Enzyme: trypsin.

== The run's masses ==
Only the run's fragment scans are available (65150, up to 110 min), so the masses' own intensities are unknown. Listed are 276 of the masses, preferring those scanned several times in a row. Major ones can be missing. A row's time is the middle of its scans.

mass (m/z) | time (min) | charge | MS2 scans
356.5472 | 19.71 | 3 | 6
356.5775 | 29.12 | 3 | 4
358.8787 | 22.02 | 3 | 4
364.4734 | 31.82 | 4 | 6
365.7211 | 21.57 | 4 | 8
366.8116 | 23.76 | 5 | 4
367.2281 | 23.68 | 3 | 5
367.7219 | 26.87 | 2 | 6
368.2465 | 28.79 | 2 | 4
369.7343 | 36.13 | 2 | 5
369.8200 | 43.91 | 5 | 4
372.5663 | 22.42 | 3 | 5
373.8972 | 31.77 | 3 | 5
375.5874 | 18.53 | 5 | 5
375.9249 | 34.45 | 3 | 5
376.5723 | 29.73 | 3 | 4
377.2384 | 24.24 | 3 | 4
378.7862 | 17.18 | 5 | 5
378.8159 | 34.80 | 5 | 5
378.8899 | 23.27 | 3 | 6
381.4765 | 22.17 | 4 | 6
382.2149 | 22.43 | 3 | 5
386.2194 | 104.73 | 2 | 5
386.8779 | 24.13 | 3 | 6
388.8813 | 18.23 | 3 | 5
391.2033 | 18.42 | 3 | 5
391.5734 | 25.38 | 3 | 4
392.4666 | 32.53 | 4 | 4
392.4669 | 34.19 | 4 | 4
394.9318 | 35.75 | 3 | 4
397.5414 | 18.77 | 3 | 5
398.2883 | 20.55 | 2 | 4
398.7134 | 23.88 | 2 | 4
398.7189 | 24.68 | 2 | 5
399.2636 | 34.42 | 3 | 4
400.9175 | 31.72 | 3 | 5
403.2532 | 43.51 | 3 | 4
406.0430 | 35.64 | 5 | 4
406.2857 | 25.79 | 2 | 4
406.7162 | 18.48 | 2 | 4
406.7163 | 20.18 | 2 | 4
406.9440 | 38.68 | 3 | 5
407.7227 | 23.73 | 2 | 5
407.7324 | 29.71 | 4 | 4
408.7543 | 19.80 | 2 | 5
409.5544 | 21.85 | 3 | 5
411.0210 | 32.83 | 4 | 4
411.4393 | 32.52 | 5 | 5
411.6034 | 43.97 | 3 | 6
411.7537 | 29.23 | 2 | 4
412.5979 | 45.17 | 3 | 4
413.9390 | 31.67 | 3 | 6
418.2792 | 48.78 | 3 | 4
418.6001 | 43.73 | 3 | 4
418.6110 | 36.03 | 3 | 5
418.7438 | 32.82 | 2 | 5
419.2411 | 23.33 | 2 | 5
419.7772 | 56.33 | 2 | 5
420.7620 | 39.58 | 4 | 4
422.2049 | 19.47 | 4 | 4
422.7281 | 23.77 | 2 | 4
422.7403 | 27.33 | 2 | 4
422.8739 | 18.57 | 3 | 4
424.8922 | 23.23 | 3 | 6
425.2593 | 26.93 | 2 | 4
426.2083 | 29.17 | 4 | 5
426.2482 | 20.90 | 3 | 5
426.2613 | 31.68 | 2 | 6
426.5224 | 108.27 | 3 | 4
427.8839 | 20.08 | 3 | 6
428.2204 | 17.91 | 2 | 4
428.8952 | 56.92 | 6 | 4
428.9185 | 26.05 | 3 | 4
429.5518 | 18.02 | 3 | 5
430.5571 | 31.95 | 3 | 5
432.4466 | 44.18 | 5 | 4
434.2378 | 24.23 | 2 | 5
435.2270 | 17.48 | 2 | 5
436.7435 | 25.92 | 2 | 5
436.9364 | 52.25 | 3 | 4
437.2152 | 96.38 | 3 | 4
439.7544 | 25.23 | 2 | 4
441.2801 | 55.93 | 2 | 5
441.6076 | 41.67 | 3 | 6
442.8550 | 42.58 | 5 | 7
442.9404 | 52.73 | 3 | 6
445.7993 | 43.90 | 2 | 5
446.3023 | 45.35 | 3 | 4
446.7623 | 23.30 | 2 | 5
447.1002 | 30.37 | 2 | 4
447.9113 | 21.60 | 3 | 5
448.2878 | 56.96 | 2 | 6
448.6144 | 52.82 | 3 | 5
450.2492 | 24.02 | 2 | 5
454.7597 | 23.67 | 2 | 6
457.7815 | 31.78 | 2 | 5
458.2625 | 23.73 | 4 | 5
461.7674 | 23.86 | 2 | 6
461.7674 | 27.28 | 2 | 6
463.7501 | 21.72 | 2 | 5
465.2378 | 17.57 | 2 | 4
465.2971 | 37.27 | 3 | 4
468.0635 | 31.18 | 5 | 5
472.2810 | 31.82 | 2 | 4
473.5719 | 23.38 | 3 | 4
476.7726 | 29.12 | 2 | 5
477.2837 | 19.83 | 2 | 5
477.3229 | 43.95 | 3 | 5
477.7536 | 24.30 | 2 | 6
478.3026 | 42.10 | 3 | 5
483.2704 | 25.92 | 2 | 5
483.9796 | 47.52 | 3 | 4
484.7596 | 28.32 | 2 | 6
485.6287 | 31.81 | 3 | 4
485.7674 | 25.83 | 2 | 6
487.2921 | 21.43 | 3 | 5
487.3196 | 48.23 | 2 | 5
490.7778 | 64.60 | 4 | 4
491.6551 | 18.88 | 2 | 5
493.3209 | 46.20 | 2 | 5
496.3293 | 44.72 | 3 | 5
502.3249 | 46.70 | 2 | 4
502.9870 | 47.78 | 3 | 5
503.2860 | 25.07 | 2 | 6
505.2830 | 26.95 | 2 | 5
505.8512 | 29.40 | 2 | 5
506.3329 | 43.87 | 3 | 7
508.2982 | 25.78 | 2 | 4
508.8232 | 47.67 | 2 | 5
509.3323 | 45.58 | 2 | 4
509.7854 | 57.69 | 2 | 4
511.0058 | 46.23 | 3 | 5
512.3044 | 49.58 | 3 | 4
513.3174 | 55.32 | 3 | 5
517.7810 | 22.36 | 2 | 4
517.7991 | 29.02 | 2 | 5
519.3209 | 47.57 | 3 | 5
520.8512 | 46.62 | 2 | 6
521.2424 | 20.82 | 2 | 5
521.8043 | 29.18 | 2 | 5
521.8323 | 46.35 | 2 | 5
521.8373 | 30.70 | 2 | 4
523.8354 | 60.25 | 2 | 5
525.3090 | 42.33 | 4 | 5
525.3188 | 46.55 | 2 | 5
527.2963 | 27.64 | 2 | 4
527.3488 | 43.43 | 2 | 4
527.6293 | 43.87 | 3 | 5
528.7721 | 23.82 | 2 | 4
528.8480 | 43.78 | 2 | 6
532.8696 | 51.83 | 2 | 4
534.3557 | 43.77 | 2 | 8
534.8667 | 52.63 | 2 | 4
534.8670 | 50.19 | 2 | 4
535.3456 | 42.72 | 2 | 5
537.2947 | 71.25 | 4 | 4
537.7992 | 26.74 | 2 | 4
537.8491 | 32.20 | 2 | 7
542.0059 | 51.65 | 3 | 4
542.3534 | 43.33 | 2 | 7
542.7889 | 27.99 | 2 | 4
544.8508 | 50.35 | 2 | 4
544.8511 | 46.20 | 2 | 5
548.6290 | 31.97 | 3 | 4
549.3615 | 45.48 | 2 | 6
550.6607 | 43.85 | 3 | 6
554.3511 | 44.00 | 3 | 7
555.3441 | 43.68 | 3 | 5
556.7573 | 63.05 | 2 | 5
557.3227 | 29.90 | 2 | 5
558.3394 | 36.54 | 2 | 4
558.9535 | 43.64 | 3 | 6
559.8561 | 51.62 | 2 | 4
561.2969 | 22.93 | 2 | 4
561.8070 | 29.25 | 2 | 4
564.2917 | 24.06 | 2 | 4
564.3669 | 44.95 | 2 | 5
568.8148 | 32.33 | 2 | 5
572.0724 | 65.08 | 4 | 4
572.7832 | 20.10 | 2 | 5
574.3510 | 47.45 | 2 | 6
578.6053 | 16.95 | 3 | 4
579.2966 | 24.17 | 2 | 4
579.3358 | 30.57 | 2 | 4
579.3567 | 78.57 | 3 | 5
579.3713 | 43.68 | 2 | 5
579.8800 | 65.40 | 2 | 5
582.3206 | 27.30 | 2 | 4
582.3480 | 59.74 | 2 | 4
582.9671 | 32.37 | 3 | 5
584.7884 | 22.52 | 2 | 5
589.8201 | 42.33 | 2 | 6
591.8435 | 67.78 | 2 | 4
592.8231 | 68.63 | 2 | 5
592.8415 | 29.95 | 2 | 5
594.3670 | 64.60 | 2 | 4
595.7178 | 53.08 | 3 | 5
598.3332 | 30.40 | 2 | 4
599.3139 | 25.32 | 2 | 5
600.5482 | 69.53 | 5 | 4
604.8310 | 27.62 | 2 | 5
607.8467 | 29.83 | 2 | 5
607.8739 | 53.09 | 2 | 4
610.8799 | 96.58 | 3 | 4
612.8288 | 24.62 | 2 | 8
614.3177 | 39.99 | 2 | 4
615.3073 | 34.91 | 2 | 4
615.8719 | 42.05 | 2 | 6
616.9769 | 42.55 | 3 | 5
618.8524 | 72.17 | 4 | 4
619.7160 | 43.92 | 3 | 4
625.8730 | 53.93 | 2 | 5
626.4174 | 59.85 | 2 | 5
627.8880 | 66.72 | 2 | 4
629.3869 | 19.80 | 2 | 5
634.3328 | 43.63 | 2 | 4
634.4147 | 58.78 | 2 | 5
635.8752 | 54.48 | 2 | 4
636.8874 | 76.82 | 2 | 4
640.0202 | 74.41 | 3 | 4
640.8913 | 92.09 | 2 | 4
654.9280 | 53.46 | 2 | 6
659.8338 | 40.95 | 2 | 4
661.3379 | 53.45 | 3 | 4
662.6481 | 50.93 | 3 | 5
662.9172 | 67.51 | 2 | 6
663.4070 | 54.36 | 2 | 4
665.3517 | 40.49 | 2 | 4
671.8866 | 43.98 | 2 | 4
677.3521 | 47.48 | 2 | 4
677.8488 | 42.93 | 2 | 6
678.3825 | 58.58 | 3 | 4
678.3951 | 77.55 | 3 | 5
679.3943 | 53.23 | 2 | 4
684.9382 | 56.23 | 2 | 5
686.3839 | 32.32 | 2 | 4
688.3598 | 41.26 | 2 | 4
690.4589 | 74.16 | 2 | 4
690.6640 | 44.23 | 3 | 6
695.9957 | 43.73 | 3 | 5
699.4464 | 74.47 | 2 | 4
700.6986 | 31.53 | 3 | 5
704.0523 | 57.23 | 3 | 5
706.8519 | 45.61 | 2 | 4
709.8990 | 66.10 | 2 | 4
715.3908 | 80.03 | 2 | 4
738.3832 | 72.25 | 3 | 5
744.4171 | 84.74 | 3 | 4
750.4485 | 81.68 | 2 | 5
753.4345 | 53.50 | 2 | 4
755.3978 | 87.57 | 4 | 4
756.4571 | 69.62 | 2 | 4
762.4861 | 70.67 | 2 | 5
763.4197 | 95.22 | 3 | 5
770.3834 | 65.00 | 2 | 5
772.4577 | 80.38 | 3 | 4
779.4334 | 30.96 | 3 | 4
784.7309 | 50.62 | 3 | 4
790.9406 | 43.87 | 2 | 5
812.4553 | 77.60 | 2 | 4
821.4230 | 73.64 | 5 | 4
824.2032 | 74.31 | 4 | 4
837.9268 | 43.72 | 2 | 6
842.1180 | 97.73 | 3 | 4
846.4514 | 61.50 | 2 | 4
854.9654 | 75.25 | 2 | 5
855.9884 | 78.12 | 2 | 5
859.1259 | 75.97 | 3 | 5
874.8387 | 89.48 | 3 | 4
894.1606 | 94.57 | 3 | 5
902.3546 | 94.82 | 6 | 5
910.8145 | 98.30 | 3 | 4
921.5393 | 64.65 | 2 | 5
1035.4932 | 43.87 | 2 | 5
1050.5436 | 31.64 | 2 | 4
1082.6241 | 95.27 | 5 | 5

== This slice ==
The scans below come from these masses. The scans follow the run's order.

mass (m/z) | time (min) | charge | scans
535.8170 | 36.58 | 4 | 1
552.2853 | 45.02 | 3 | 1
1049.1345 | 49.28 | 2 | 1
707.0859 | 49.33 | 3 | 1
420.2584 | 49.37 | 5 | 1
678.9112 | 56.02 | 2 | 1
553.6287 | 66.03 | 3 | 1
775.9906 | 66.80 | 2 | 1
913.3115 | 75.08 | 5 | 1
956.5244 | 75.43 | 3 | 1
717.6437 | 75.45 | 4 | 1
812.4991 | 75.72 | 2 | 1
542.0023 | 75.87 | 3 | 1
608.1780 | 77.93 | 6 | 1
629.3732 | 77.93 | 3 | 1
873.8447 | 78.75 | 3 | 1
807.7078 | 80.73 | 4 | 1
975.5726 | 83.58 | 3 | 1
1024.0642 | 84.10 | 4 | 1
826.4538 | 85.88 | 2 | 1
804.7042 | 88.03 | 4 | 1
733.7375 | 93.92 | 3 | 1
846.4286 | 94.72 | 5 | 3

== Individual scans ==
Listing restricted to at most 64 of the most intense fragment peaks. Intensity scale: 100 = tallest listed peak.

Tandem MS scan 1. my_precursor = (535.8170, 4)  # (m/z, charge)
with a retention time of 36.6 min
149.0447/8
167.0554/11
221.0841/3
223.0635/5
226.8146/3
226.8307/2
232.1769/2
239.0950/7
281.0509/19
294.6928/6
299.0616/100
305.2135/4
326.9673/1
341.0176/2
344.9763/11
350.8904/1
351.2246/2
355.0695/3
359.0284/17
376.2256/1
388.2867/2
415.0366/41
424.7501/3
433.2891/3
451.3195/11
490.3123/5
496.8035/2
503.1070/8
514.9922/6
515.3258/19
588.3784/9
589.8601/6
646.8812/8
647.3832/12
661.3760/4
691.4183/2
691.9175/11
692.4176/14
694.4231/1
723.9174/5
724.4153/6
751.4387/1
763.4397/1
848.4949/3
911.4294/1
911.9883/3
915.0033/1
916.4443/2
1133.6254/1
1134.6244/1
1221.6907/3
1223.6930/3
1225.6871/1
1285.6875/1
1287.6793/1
Best candidate: (+304.21)-QK(+304.21)NAQNPYHK(+304.21) (probable, 90%)
Ion assignments: 647.38 [b6++ M+1], 451.32 [y1], 588.38 [y2], 646.88 [b6++], 589.86 [b5++], 294.69 [y2++], 490.31 [b3++], 305.21 [intact tag], 433.29 [b2++], 424.75 [y4++], 848.49 [y4], 376.23 [y3++], 751.44 [y3]

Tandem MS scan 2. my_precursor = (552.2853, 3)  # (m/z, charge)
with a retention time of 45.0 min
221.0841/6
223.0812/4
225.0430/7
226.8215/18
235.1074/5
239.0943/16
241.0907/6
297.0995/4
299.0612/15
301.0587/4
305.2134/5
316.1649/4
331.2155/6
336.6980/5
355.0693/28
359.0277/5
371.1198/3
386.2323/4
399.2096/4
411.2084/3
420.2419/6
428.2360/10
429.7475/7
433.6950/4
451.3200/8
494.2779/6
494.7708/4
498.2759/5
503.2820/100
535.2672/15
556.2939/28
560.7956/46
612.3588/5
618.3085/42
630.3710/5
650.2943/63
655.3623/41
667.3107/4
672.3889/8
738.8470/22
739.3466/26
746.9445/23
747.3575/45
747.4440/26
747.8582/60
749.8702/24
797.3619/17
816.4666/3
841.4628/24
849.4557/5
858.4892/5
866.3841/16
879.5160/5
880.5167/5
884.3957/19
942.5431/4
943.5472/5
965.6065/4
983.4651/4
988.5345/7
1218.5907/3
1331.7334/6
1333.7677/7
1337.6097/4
Best candidate: (+304.21)-DDDFSVVQNRR (confident, 99%)
Ion assignments: 503.28 [y8++], 650.29 [b3], 560.80 [y9++], 618.31 [y10++], 655.36 [y5-NH3], 556.29 [y4-NH3], 841.46 [y7-NH3], 884.40 [b5], 797.36 [b4], 866.38 [b5-H2O], 535.27 [b2], 428.24 [y3-NH3], 672.39 [y5], 988.53 [y8-NH3], 429.75 [y7++], 420.24 [b1], 331.22 [y2], 494.28 [y8-H2O++], 235.11 [internal FS], 858.49 [y7], 305.21 [intact tag], 498.28 [internal VQNR], 336.70 [y5++], 494.77 [y8-NH3++], 983.47 [b6], 399.21 [internal QNR], 386.23 [y6++], 1218.59 [y10-NH3]

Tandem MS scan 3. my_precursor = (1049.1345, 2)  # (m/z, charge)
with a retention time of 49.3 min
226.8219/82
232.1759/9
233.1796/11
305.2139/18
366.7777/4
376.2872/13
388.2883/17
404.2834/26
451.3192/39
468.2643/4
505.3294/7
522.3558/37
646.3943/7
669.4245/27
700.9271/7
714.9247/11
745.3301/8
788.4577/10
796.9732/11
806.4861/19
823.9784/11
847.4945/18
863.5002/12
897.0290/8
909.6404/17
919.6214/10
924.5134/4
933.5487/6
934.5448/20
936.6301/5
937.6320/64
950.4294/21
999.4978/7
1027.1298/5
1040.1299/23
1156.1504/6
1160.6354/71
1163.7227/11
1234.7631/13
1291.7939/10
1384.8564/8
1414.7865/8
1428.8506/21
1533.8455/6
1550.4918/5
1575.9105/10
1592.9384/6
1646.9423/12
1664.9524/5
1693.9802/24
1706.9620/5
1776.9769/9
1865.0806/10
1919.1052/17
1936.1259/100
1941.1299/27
Best candidate: (+304.21)-VTK(+304.21)PEAGHFAK(+304.21) (confident, 99%)
Ion assignments: 1160.64 [y8], 937.63 [b3], 451.32 [y1], 522.36 [y2], 669.42 [y3], 404.28 [b1], 1693.98 [y10], 1040.13 [p-H2O++], 1428.85 [b8], 934.54 [y6], 806.49 [y4], 847.49 [y10++], 305.21 [intact tag], 909.64 [a3], 1234.76 [b6], 376.29 [a1], 1646.94 [b10], 863.50 [y5], 714.92 [b8++], 823.98 [b10++], 796.97 [y9++], 1163.72 [b5], 1291.79 [b7], 919.62 [b3-H2O], 788.46 [b9++], 1575.91 [b9], 646.39 [b7++], 505.33 [b2], 1592.94 [y9]

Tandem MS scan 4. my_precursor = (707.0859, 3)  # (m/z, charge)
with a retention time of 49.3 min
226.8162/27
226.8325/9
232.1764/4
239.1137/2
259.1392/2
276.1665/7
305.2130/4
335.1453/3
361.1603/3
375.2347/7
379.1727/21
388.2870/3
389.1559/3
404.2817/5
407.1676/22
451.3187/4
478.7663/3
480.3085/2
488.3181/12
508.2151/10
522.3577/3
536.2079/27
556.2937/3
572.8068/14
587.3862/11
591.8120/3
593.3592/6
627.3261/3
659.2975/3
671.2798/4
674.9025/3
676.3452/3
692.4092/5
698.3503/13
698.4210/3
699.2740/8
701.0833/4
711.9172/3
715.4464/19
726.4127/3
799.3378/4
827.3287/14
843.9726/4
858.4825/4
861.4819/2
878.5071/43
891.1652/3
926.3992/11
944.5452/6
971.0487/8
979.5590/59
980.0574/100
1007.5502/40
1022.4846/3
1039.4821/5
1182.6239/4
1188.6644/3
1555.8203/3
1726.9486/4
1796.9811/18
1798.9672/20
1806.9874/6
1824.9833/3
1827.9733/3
Best candidate: (+304.21)-VTK(+304.21)PEAGHFAK(+304.21), carrying a sodium ion in place of a proton (+21.982 Da) at an undetermined site (possible, 40%)
Ion assignments: 593.36 [b5++], 404.28 [b1], 451.32 [y1], 1182.62 [y8], 858.48 [y10++], 305.21 [intact tag], 701.08 [p-H2O+++], 591.81 [y8++], 522.36 [y2]

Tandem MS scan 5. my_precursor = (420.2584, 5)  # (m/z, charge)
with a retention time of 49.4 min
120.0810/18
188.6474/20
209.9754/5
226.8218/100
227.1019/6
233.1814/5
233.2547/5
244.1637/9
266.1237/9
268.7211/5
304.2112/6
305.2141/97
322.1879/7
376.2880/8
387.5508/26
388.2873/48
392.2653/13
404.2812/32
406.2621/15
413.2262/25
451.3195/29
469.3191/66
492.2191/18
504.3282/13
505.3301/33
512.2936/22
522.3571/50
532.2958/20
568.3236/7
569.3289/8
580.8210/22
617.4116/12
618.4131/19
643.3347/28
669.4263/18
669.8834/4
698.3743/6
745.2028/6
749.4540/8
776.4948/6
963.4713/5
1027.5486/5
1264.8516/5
The same neutral mass as scan 3, in a different charge state and at about the same time. The peaks in common include that scan's b1, b2, y1, y2 and y3.
Best candidate: (+304.21)-VTK(+304.21)PEAGHFAK(+304.21) (confident, 99%)
Ion assignments: 305.21 [intact tag], 469.32 [b3++], 522.36 [y2], 505.33 [b2], 404.28 [b1], 451.32 [y1], 387.55 [y8+++], 580.82 [y8++], 532.30 [y7++], 492.22 [internal PEAGH], 120.08 [imm F], 669.43 [y3], 266.12 [internal AGH], 376.29 [a1]
Another precursor seems to contribute: (+304.21)-TVLMVTHR [z=3] - 413.23 [y3], 512.29 [y4], 618.41 [b3], 643.33 [y5], 749.45 [b4]

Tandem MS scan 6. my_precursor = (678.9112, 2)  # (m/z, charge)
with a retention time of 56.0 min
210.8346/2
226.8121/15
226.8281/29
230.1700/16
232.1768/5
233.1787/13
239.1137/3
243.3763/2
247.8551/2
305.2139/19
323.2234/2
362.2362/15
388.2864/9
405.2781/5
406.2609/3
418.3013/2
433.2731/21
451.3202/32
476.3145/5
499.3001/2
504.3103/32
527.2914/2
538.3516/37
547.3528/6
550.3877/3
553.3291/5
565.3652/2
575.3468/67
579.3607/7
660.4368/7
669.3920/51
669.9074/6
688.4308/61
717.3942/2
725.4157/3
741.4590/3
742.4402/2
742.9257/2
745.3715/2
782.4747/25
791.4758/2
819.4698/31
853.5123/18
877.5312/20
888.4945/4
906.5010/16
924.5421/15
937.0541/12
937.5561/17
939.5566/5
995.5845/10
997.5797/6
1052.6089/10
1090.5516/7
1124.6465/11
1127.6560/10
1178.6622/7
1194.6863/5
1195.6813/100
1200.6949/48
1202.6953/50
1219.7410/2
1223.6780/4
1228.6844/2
Best candidate: (+304.21)-GAAAIMSK(+304.21) (confident, 99%)
Ion assignments: 575.35 [b4], 688.43 [b5], 669.39 [y3], 538.35 [y2], 504.31 [b3], 451.32 [y1], 819.47 [b6], 782.47 [y4], 433.27 [b2], 305.21 [intact tag], 853.51 [y5], 906.50 [b7], 924.54 [y6], 362.24 [b1], 995.58 [y7], 660.44 [a5], 669.91 [p-H2O++], 547.35 [a4], 405.28 [a2], 476.31 [a3], 888.49 [b7-H2O], 791.48 [a6]

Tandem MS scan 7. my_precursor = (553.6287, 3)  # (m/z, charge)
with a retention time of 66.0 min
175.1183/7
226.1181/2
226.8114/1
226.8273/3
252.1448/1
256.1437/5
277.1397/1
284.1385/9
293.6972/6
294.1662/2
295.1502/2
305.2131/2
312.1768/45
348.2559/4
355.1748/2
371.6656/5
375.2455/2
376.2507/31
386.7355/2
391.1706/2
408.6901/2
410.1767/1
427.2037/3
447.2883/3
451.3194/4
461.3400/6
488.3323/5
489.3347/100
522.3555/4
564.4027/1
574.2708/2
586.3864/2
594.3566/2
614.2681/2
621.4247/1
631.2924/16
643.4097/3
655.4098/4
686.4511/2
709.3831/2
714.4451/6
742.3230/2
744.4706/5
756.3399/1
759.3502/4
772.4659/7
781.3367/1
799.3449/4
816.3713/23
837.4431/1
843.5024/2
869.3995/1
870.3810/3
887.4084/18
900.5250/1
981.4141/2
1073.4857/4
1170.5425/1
Best candidate: (+304.21)-ALPWAGQGFDHR (confident, 99%)
Ion assignments: 489.33 [b2], 312.18 [y2], 376.25 [b1], 816.37 [y7], 887.41 [y8], 631.29 [y5], 284.14 [internal PW], 175.12 [y1], 772.47 [b4], 461.34 [a2], 371.67 [y6-NH3++], 744.47 [a4], 256.14 [internal PW-CO], 1073.49 [y9], 799.34 [y7-NH3], 348.26 [a1], 759.35 [y6], 870.38 [y8-NH3], 427.20 [y3], 295.15 [y2-NH3], 305.21 [intact tag], 355.17 [internal PWA], 294.17 [y2-H2O], 843.50 [b5], 586.39 [b3], 574.27 [y4], 742.32 [y6-NH3], 614.27 [y5-NH3], 408.69 [y7++], 869.40 [y8-H2O], 1170.54 [y10], 410.18 [y3-NH3], 900.53 [b6]

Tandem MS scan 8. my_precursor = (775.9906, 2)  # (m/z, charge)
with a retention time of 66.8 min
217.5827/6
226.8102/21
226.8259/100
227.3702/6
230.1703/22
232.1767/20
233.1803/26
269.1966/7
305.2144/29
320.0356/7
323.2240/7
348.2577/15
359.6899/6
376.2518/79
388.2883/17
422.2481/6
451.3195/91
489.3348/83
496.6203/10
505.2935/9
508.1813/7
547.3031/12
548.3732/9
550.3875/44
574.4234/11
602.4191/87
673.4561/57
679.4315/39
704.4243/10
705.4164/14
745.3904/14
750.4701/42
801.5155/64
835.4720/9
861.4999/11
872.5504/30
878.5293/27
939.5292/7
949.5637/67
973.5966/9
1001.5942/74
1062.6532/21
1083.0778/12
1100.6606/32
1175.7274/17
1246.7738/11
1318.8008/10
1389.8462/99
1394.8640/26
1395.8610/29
Best candidate: (+304.21)-ALLAQAEVK(+304.21) (confident, 99%)
Ion assignments: 451.32 [y1], 602.42 [b3], 489.33 [b2], 376.25 [b1], 1001.59 [b7], 949.56 [y6], 801.52 [b5], 673.46 [b4], 550.39 [y2], 750.47 [y4], 679.43 [y3], 1100.66 [b8], 872.55 [b6], 305.21 [intact tag], 878.53 [y5], 1062.65 [y7], 1175.73 [y8], 348.26 [a1], 574.42 [a3], 861.50 [y5-NH3], 973.60 [a7]

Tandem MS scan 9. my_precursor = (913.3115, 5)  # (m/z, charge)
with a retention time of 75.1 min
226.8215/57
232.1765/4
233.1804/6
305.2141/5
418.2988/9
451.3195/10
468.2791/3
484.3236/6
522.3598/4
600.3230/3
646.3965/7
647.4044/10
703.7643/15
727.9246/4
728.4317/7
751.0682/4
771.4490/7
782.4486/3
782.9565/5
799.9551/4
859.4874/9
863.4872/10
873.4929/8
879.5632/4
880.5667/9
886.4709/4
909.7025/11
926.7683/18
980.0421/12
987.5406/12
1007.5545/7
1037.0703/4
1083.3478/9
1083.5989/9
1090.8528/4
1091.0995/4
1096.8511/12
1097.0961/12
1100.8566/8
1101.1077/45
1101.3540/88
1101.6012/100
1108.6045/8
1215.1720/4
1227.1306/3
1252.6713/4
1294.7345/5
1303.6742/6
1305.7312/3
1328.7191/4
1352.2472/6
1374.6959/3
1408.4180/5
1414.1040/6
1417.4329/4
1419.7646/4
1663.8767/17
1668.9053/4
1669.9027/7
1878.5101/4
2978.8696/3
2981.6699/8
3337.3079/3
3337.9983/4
Best candidate: (+304.21)-ITQPDK(+304.21)YSGFLN(+0.98)NYSDLK(+304.21)ETTSATGK(+304.21)PVLR with an M+1 precursor (probable, 90%)
Ion assignments: 703.76 [y14+++], 987.54 [b12++], 909.70 [p-NH3^5], 863.49 [y18+++], 647.40 [b3], 418.30 [b1], 859.49 [b5], 873.49 [b10++], 646.40 [b6++], 728.43 [b7++ M+1], 771.45 [b8++], 1007.55 [y22+++], 1352.25 [y19++], 484.32 [y4], 305.21 [intact tag], 782.96 [y12++ M+1], 1294.73 [y18++], 727.92 [b7++], 799.96 [b9++], 1227.13 [b16++], 782.45 [y12++], 1305.73 [y27+++]

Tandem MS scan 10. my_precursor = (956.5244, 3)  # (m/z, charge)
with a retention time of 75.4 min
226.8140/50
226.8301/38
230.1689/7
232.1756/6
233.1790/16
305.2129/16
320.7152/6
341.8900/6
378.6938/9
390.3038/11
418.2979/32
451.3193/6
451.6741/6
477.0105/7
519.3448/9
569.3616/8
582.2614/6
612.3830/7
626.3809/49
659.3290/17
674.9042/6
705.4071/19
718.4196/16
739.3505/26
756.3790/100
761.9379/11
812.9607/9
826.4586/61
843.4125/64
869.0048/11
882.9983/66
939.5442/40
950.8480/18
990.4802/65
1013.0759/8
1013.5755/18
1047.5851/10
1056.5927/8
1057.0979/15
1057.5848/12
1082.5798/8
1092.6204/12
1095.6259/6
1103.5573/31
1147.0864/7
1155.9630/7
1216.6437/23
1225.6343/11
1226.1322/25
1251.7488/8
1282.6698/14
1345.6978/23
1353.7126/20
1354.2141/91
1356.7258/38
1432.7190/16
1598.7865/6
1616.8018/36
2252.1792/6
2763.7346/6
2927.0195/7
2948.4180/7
Best candidate: (+304.21)-LTGEK(+304.21)NPSSELLFSPPMQQR (confident, 99%)
Ion assignments: 756.38 [y6], 883.00 [b11++], 990.48 [y8], 843.41 [y7], 826.46 [b10++], 626.38 [b6++], 939.54 [b12++], 1616.80 [y14], 418.30 [b1], 1103.56 [y9], 739.35 [y6-NH3], 1226.13 [y19++ M+1], 1345.70 [y11], 1216.64 [y10], 705.41 [b4], 950.85 [p-NH3+++], 1013.58 [b13++ M+1], 659.33 [y5], 718.42 [b8++], 1432.72 [y12], 305.21 [intact tag], 1057.10 [b14++ M+1], 761.94 [b9++], 1225.63 [y19++], 390.30 [a1], 1047.59 [b14-H2O++], 519.34 [b2], 378.69 [y6++], 1251.75 [b6], 569.36 [b5++], 1013.08 [b13++], 1056.59 [b14++], 674.90 [b7++], 1598.79 [y14-H2O]

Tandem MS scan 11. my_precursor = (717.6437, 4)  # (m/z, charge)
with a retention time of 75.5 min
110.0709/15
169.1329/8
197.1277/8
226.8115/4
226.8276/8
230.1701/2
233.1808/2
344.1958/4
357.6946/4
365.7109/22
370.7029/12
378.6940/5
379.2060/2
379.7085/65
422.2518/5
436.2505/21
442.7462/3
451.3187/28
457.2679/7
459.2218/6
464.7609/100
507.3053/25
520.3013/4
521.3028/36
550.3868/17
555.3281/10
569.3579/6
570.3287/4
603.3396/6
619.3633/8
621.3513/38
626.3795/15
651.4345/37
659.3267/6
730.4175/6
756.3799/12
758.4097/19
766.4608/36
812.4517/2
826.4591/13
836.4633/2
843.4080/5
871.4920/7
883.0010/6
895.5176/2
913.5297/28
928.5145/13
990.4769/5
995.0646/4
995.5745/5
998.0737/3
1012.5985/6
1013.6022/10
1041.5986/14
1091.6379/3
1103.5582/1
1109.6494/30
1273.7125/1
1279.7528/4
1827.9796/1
Same neutral mass as scan 10, in a different charge state and at about the same time. The peaks in common include scan 10's b10++, b11++, y5, y6, y6++, y7, y8 and y9.
Best candidate: (+304.21)-LTGEK(+304.21)NPSSELLFSPPMQQR (probable, 90%)
Ion assignments: 626.38 [b6++], 826.46 [b10++], 756.38 [y6], 883.00 [b11++], 659.33 [y5], 569.36 [b5++], 990.48 [y8], 378.69 [y6++], 843.41 [y7], 1103.56 [y9]

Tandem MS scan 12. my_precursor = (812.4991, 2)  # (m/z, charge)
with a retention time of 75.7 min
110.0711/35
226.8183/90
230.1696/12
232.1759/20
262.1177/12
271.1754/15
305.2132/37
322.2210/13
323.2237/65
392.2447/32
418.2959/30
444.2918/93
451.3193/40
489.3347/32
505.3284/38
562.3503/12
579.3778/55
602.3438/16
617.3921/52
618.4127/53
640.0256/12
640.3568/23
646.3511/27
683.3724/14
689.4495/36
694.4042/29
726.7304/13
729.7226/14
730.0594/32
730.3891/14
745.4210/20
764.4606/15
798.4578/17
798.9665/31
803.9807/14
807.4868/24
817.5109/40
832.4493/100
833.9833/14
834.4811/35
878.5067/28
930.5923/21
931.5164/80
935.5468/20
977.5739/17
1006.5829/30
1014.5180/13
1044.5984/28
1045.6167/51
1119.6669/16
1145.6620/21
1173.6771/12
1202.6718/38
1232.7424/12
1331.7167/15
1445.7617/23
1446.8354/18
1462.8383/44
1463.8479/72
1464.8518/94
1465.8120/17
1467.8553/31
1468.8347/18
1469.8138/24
Best candidate: (+304.21)-SLLAQLDQK(+304.21) (confident, 99%)
Ion assignments: 579.38 [y2], 618.41 [b3], 1045.62 [b7], 817.51 [b5], 451.32 [y1], 505.33 [b2], 305.21 [intact tag], 689.45 [b4], 392.24 [b1], 1006.58 [y6], 694.40 [y3], 807.49 [y4], 930.59 [b6], 935.55 [y5], 1119.67 [y7], 803.98 [p-NH3++], 562.35 [y2-NH3], 1232.74 [y8], 1173.68 [b8]

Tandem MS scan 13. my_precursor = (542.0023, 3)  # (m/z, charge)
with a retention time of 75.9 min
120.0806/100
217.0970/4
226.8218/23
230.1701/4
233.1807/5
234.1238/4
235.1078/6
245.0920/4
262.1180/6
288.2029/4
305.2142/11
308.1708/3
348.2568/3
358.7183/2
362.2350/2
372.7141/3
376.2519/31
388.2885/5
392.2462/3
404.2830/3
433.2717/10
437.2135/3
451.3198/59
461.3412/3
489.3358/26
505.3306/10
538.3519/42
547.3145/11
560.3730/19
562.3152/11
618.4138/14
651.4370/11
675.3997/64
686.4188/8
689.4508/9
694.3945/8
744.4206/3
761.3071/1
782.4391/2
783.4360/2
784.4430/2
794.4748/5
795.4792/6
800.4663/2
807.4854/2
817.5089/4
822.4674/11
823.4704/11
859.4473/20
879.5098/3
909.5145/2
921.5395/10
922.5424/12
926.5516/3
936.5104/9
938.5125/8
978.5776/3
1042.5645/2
The same neutral mass as scan 12, at another charge and at about the same time. Shared peaks include that scan's b1, b2, b3, b4, b5, y1 and y4.
Best candidate: (+304.21)-SLLAQLDQK(+304.21) (confident, 99%)
Ion assignments: 451.32 [y1], 618.41 [b3], 305.21 [intact tag], 505.33 [b2], 689.45 [b4], 817.51 [b5], 392.25 [b1], 807.49 [y4]
Another precursor seems to contribute: (+304.21)-AIADFNFSK(+304.21) [z=3] - 489.34 [b2], 538.35 [y2], 560.37 [b3], 675.40 [b4], 822.47 [b5], 936.51 [b6]

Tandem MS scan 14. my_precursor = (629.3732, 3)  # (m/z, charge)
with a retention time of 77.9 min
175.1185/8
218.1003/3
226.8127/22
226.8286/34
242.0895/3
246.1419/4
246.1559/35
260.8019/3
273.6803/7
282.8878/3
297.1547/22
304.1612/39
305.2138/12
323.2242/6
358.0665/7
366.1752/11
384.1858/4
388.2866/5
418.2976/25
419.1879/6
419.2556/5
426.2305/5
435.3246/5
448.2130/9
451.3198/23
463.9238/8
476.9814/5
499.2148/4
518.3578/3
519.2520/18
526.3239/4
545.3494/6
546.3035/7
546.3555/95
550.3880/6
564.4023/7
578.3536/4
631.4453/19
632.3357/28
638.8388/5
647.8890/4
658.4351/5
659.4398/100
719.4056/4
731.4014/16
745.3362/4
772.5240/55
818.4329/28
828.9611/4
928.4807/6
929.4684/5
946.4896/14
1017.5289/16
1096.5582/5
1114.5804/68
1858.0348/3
Best candidate: (+304.21)-LQIIPAQSVIASDAR (confident, 99%)
Ion assignments: 659.44 [b3], 546.36 [b2], 1114.58 [y11], 772.52 [b4], 246.16 [y2], 818.43 [y8], 632.34 [y6], 418.30 [b1], 297.15 [internal PAQ], 631.45 [a3], 519.25 [y5], 731.40 [y7], 1017.53 [y10], 946.49 [y9], 305.21 [intact tag], 448.21 [y4], 175.12 [y1], 928.48 [y9-H2O], 929.47 [y9-NH3], 384.19 [internal PAQS], 518.36 [a2]

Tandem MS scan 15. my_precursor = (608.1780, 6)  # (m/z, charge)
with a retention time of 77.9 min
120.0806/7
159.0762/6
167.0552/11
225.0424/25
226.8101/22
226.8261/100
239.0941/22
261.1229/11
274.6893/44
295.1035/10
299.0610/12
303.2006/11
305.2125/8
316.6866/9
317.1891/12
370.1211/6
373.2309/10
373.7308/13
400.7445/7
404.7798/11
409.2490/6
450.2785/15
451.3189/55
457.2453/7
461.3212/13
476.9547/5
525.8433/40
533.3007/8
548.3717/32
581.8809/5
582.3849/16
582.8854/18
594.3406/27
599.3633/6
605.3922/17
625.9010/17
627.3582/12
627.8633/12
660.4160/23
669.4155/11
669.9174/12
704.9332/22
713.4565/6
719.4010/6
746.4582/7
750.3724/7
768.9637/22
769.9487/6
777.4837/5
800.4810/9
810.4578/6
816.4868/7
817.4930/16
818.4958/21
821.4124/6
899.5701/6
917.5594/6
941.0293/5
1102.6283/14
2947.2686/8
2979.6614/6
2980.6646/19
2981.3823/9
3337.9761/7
Best candidate: (+304.21)-AK(+304.21)IELSSAQQTDVNLPYITADATGPK(+304.21) (confident, 99%)
Ion assignments: 451.32 [y1], 274.69 [y2++], 525.84 [b4++], 548.37 [y2], 660.42 [b7-H2O++], 704.93 [b8++], 768.96 [b9++], 582.89 [b5++ M+1], 625.90 [b6++], 605.39 [y3], 582.38 [b5++], 461.32 [b3++], 669.92 [b7++ M+1], 669.42 [b7++], 404.78 [b2++], 303.20 [y3++], 305.21 [intact tag], 719.40 [y11++], 941.03 [b12++], 777.48 [y5]

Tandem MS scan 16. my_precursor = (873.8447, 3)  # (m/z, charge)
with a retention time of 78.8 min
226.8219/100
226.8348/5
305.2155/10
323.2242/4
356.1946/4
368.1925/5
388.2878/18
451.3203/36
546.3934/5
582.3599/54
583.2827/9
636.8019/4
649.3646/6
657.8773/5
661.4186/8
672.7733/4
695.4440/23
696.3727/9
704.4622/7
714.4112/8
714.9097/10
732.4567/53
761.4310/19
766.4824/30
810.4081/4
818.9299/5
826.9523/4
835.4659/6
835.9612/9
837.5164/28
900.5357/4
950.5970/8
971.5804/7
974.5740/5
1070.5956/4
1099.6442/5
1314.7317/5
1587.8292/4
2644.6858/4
Best candidate: ADLK(+304.21)PAAQTNINQLAAIMK(+304.21) (confident, 99%)
Ion assignments: 582.36 [y2], 732.46 [b4], 451.32 [y1], 766.48 [y4], 837.52 [y5], 695.44 [y3], 305.22 [intact tag], 714.91 [b11++ M+1], 583.28 [internal PAAQTN], 835.96 [b13++ M+1], 661.42 [internal DLK(+304.21)], 950.60 [y6], 714.41 [b11++], 971.58 [b7], 704.46 [a4], 835.47 [b13++], 649.36 [b10-NH3++], 368.19 [internal PAAQ], 1099.64 [b8], 1314.73 [b10], 657.88 [b10++], 546.39 [internal LK(+304.21)], 826.95 [b13-NH3++], 900.54 [b6], 356.19 [internal INQ]

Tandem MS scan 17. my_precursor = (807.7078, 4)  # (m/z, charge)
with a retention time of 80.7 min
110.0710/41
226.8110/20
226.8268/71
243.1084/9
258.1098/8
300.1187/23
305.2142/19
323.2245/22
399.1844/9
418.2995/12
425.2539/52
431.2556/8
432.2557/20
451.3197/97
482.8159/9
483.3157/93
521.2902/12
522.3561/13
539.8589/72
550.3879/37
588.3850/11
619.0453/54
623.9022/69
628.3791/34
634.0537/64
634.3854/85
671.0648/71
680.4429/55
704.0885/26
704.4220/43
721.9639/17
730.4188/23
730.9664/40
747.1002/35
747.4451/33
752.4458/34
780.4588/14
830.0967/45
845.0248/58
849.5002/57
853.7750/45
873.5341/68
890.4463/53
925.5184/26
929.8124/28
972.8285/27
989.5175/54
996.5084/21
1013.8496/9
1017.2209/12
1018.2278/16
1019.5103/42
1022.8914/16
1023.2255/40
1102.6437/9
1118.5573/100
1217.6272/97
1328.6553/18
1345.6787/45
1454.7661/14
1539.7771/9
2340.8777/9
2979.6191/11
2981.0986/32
Best candidate: (+304.21)-LK(+304.21)DLPAITLDGHQVEVC(+57.02)ANIGTVR (confident, 99%)
Ion assignments: 1118.56 [y10], 1217.63 [y11], 483.32 [b3++], 539.86 [b4++], 671.06 [b13+++], 623.90 [b6++], 873.53 [b11++], 845.02 [b10++], 680.44 [b7++], 989.52 [y9], 890.45 [y8], 1345.68 [y12], 704.42 [b14+++ M+1], 110.07 [imm H], 730.97 [b8++], 747.10 [b15+++], 628.38 [b12+++], 704.09 [b14+++], 730.42 [y7], 432.26 [y4], 305.21 [intact tag], 1328.66 [y12-NH3], 721.96 [b8-H2O++], 418.30 [b1], 588.39 [b5++], 1539.78 [y14]

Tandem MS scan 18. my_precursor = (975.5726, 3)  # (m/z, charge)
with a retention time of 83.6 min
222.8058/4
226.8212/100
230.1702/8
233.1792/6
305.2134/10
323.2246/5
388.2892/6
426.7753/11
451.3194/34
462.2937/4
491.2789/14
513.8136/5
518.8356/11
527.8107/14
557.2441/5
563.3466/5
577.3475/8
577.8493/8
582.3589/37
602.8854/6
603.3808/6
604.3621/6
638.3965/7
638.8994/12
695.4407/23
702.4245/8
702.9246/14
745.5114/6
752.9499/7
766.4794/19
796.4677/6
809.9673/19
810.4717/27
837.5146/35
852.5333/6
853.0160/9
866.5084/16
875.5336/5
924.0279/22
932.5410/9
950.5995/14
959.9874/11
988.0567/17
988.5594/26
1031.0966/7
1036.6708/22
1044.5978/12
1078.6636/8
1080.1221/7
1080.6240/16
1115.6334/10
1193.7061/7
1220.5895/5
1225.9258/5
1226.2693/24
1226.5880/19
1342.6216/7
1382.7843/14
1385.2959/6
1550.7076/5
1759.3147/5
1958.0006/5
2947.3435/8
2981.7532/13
Compared with scan 16, this peptide measures about 305.18 Da heavier. The peaks in common include scan 16's y1, y2, y3, y4, y5 and y6. Moved by the same mass, divided by the ion's charge: scan 16's b13++ to 988.06.
Best candidate: (+304.21)-ADLK(+304.21)PAAQTNIN(+0.98)QLAAIMK(+304.21) (probable, 90%); else (+304.21)-ADLK(+304.21)PAAQTN(+0.98)INQLAAIMK(+304.21) (unlikely, 10%)
The doubt is over which residue is modified.
Ion assignments for the leading candidate: 582.36 [y2], 837.51 [y5], 451.32 [y1], 810.47 [b10++ M+1], 988.56 [b13++ M+1], 695.44 [y3], 924.03 [b12++], 1036.67 [b4], 809.97 [b10++], 766.48 [y4], 988.06 [b13++], 866.51 [b11++], 1080.62 [b15++ M+1], 950.60 [y6], 491.28 [b2], 702.92 [b8++ M+1], 1044.60 [b14++], 518.84 [b4++], 305.21 [intact tag], 1115.63 [b16++], 702.42 [b8++], 1078.66 [y7], 752.95 [b9++], 1080.12 [b15++], 638.40 [b7++], 602.89 [b6++], 604.36 [b3]

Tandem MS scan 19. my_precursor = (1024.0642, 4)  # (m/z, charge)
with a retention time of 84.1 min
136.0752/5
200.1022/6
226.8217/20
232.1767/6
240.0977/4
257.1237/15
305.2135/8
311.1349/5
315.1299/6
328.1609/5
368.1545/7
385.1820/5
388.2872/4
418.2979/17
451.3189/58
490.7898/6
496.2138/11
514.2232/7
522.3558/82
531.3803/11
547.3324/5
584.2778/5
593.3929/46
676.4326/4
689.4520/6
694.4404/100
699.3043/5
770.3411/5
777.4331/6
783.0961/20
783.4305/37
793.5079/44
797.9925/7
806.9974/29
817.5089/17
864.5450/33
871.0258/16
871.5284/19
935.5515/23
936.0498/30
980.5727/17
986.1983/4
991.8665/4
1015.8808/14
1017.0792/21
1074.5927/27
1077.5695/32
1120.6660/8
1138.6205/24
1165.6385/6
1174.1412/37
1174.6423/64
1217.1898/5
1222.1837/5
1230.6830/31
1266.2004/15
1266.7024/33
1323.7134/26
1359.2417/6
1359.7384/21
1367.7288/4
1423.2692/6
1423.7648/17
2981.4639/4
Best candidate: (+304.21)-LLGTQYISK(+304.21)QEYDQALADAQQANAAVTAAK(+304.21) (confident, 99%)
Ion assignments: 694.44 [y4], 522.36 [y2], 1174.64 [b15++ M+1], 451.32 [y1], 593.39 [y3], 793.51 [y5], 1174.14 [b15++], 864.55 [y6], 1266.70 [b17++ M+1], 1230.68 [b16++], 936.05 [b11++ M+1], 807.00 [b9++], 1074.59 [b13++], 1323.71 [b18++], 1138.62 [b14++], 935.55 [b11++], 1017.08 [b12++], 871.53 [b10++ M+1], 980.57 [b6], 817.51 [b5], 418.30 [b1], 1423.76 [b20++ M+1], 871.03 [b10++], 1266.20 [b17++], 257.12 [internal QQ], 531.38 [b2], 1120.67 [y9], 305.21 [intact tag], 797.99 [b9-H2O++], 1359.24 [b19++], 200.10 [internal QA], 1423.27 [b20++], 315.13 [internal DQA], 689.45 [b4], 136.08 [imm Y], 328.16 [internal AQQ], 385.18 [internal QANA], 676.43 [y4-H2O]

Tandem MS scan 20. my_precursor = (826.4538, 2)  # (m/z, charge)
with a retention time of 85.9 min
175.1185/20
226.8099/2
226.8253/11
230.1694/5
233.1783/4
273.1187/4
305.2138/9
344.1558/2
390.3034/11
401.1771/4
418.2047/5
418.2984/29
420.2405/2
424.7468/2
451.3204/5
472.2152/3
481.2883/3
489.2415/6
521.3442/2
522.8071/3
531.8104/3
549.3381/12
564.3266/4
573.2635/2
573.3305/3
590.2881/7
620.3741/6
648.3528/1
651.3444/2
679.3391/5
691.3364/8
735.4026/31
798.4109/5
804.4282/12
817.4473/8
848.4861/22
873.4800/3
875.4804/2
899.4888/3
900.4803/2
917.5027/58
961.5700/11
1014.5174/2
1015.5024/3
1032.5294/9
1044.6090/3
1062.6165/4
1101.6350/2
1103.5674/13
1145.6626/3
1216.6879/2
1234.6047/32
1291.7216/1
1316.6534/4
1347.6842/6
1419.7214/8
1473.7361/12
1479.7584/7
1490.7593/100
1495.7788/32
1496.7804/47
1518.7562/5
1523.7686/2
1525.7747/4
Best candidate: (+304.21)-LMADLLTTAGADR (possible, 50%); else (+304.21)-LMADLITTAGADR (possible, 50%)
These differ only by I and L, which have the same mass.
Ion assignments for the leading candidate: 917.50 [y9], 1234.60 [y12], 735.40 [b4], 418.30 [b1], 848.49 [b5], 175.12 [y1], 1103.57 [y11], 549.34 [b2], 961.57 [b6], 390.30 [a1], 305.21 [intact tag], 1032.53 [y10], 817.45 [p-H2O++], 691.34 [y7], 590.29 [y6], 620.37 [b3], 489.24 [y5], 418.20 [y4], 401.18 [y4-NH3], 1062.62 [b7], 273.12 [y2-NH3], 472.22 [y5-NH3], 899.49 [y9-H2O], 1015.50 [y10-NH3], 1044.61 [b7-H2O], 1145.66 [b8-H2O], 521.34 [a2], 573.26 [y6-NH3], 1216.69 [b9-H2O], 1014.52 [y10-H2O], 344.16 [y3-NH3], 900.48 [y9-NH3], 1291.72 [b10]

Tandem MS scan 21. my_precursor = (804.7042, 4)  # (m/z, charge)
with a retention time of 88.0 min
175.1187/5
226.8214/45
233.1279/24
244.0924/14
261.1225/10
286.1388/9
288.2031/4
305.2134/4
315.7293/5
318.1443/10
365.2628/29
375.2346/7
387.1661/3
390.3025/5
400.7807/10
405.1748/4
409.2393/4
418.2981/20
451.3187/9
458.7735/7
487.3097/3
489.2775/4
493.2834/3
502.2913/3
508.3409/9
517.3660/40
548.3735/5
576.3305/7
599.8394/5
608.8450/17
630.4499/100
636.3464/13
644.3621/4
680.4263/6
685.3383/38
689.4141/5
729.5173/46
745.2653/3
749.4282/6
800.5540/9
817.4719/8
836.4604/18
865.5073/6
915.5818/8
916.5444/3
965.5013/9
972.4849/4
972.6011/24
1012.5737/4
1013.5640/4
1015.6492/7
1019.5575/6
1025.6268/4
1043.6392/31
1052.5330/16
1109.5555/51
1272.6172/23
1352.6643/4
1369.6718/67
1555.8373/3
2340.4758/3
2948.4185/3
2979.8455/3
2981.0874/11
Best candidate: (+304.21)-EAAIQVSNVAIFNAATGK(+304.21)ADRVGFR with an M+2 precursor (possible, 50%); else (+304.21)-EAAIQVSNVAIFN(+0.98)AATGK(+304.21)ADRVGFR with an M+1 precursor (unlikely, 5%)
Deamidation and a 13C precursor both add about 1 Da.
Ion assignments for the leading candidate: 817.47 [b5], 576.33 [b3], 175.12 [y1], 689.41 [b4], 305.21 [intact tag], 916.54 [b6]

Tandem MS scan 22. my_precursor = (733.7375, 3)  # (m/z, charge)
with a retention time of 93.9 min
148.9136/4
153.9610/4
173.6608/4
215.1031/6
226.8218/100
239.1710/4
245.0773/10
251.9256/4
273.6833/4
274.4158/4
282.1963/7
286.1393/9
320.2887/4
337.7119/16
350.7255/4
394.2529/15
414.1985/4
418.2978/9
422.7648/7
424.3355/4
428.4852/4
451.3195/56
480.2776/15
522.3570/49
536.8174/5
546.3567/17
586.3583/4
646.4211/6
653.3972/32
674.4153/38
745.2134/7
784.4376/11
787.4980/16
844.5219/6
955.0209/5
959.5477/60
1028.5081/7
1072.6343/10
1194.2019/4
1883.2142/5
Best candidate: (+304.21)-LQQLGDIVDEMMAK(+304.21) (confident, 99%)
Ion assignments: 959.55 [b6], 451.32 [y1], 522.36 [y2], 674.42 [b3], 653.40 [y3], 546.36 [b2], 787.50 [b4], 784.44 [y4], 1072.63 [b7], 245.08 [internal DE], 286.14 [internal LGD], 418.30 [b1], 1028.51 [y6], 844.52 [b5], 646.42 [a3], 215.10 [internal VD], 414.20 [internal QLGD]

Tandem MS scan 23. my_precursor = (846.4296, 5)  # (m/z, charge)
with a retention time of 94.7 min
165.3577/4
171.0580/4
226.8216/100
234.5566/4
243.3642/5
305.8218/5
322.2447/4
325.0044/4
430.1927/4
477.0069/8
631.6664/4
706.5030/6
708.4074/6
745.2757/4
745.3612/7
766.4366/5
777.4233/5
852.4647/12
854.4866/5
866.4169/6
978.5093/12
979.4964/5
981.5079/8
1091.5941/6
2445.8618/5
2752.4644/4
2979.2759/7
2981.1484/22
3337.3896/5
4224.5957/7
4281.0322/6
Best candidate: no reliable match

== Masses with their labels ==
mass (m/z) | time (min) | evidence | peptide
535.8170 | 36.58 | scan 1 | (+304.21)-QK(+304.21)NAQNPYHK(+304.21)
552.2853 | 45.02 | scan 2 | (+304.21)-DDDFSVVQNRR
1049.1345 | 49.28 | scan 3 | (+304.21)-VTK(+304.21)PEAGHFAK(+304.21)
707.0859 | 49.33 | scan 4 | (+304.21)-VTK(+304.21)PEAGHFAK(+304.21) with a sodium ion in place of a proton (+21.982 Da) (unlocalised) (only a guess)
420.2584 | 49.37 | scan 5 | (+304.21)-VTK(+304.21)PEAGHFAK(+304.21)
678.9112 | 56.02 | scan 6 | (+304.21)-GAAAIMSK(+304.21)
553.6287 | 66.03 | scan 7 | (+304.21)-ALPWAGQGFDHR
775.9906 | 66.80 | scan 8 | (+304.21)-ALLAQAEVK(+304.21)
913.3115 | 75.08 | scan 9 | (+304.21)-ITQPDK(+304.21)YSGFLN(+0.98)NYSDLK(+304.21)ETTSATGK(+304.21)PVLR with an M+1 precursor
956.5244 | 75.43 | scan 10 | (+304.21)-LTGEK(+304.21)NPSSELLFSPPMQQR
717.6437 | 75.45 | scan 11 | (+304.21)-LTGEK(+304.21)NPSSELLFSPPMQQR
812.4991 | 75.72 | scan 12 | (+304.21)-SLLAQLDQK(+304.21)
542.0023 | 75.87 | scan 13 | (+304.21)-SLLAQLDQK(+304.21)
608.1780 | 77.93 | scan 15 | (+304.21)-AK(+304.21)IELSSAQQTDVNLPYITADATGPK(+304.21)
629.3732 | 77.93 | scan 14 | (+304.21)-LQIIPAQSVIASDAR
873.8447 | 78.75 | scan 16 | ADLK(+304.21)PAAQTNINQLAAIMK(+304.21)
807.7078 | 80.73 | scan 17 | (+304.21)-LK(+304.21)DLPAITLDGHQVEVC(+57.02)ANIGTVR
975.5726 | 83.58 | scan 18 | (+304.21)-ADLK(+304.21)PAAQTNIN(+0.98)QLAAIMK(+304.21) (site uncertain)
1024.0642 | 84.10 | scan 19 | (+304.21)-LLGTQYISK(+304.21)QEYDQALADAQQANAAVTAAK(+304.21)
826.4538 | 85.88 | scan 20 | (+304.21)-LMADLLTTAGADR (I or L uncertain)
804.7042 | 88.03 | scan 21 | (+304.21)-EAAIQVSNVAIFNAATGK(+304.21)ADRVGFR with an M+2 precursor (uncertain)
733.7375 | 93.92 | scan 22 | (+304.21)-LQQLGDIVDEMMAK(+304.21)
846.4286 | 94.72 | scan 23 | unknown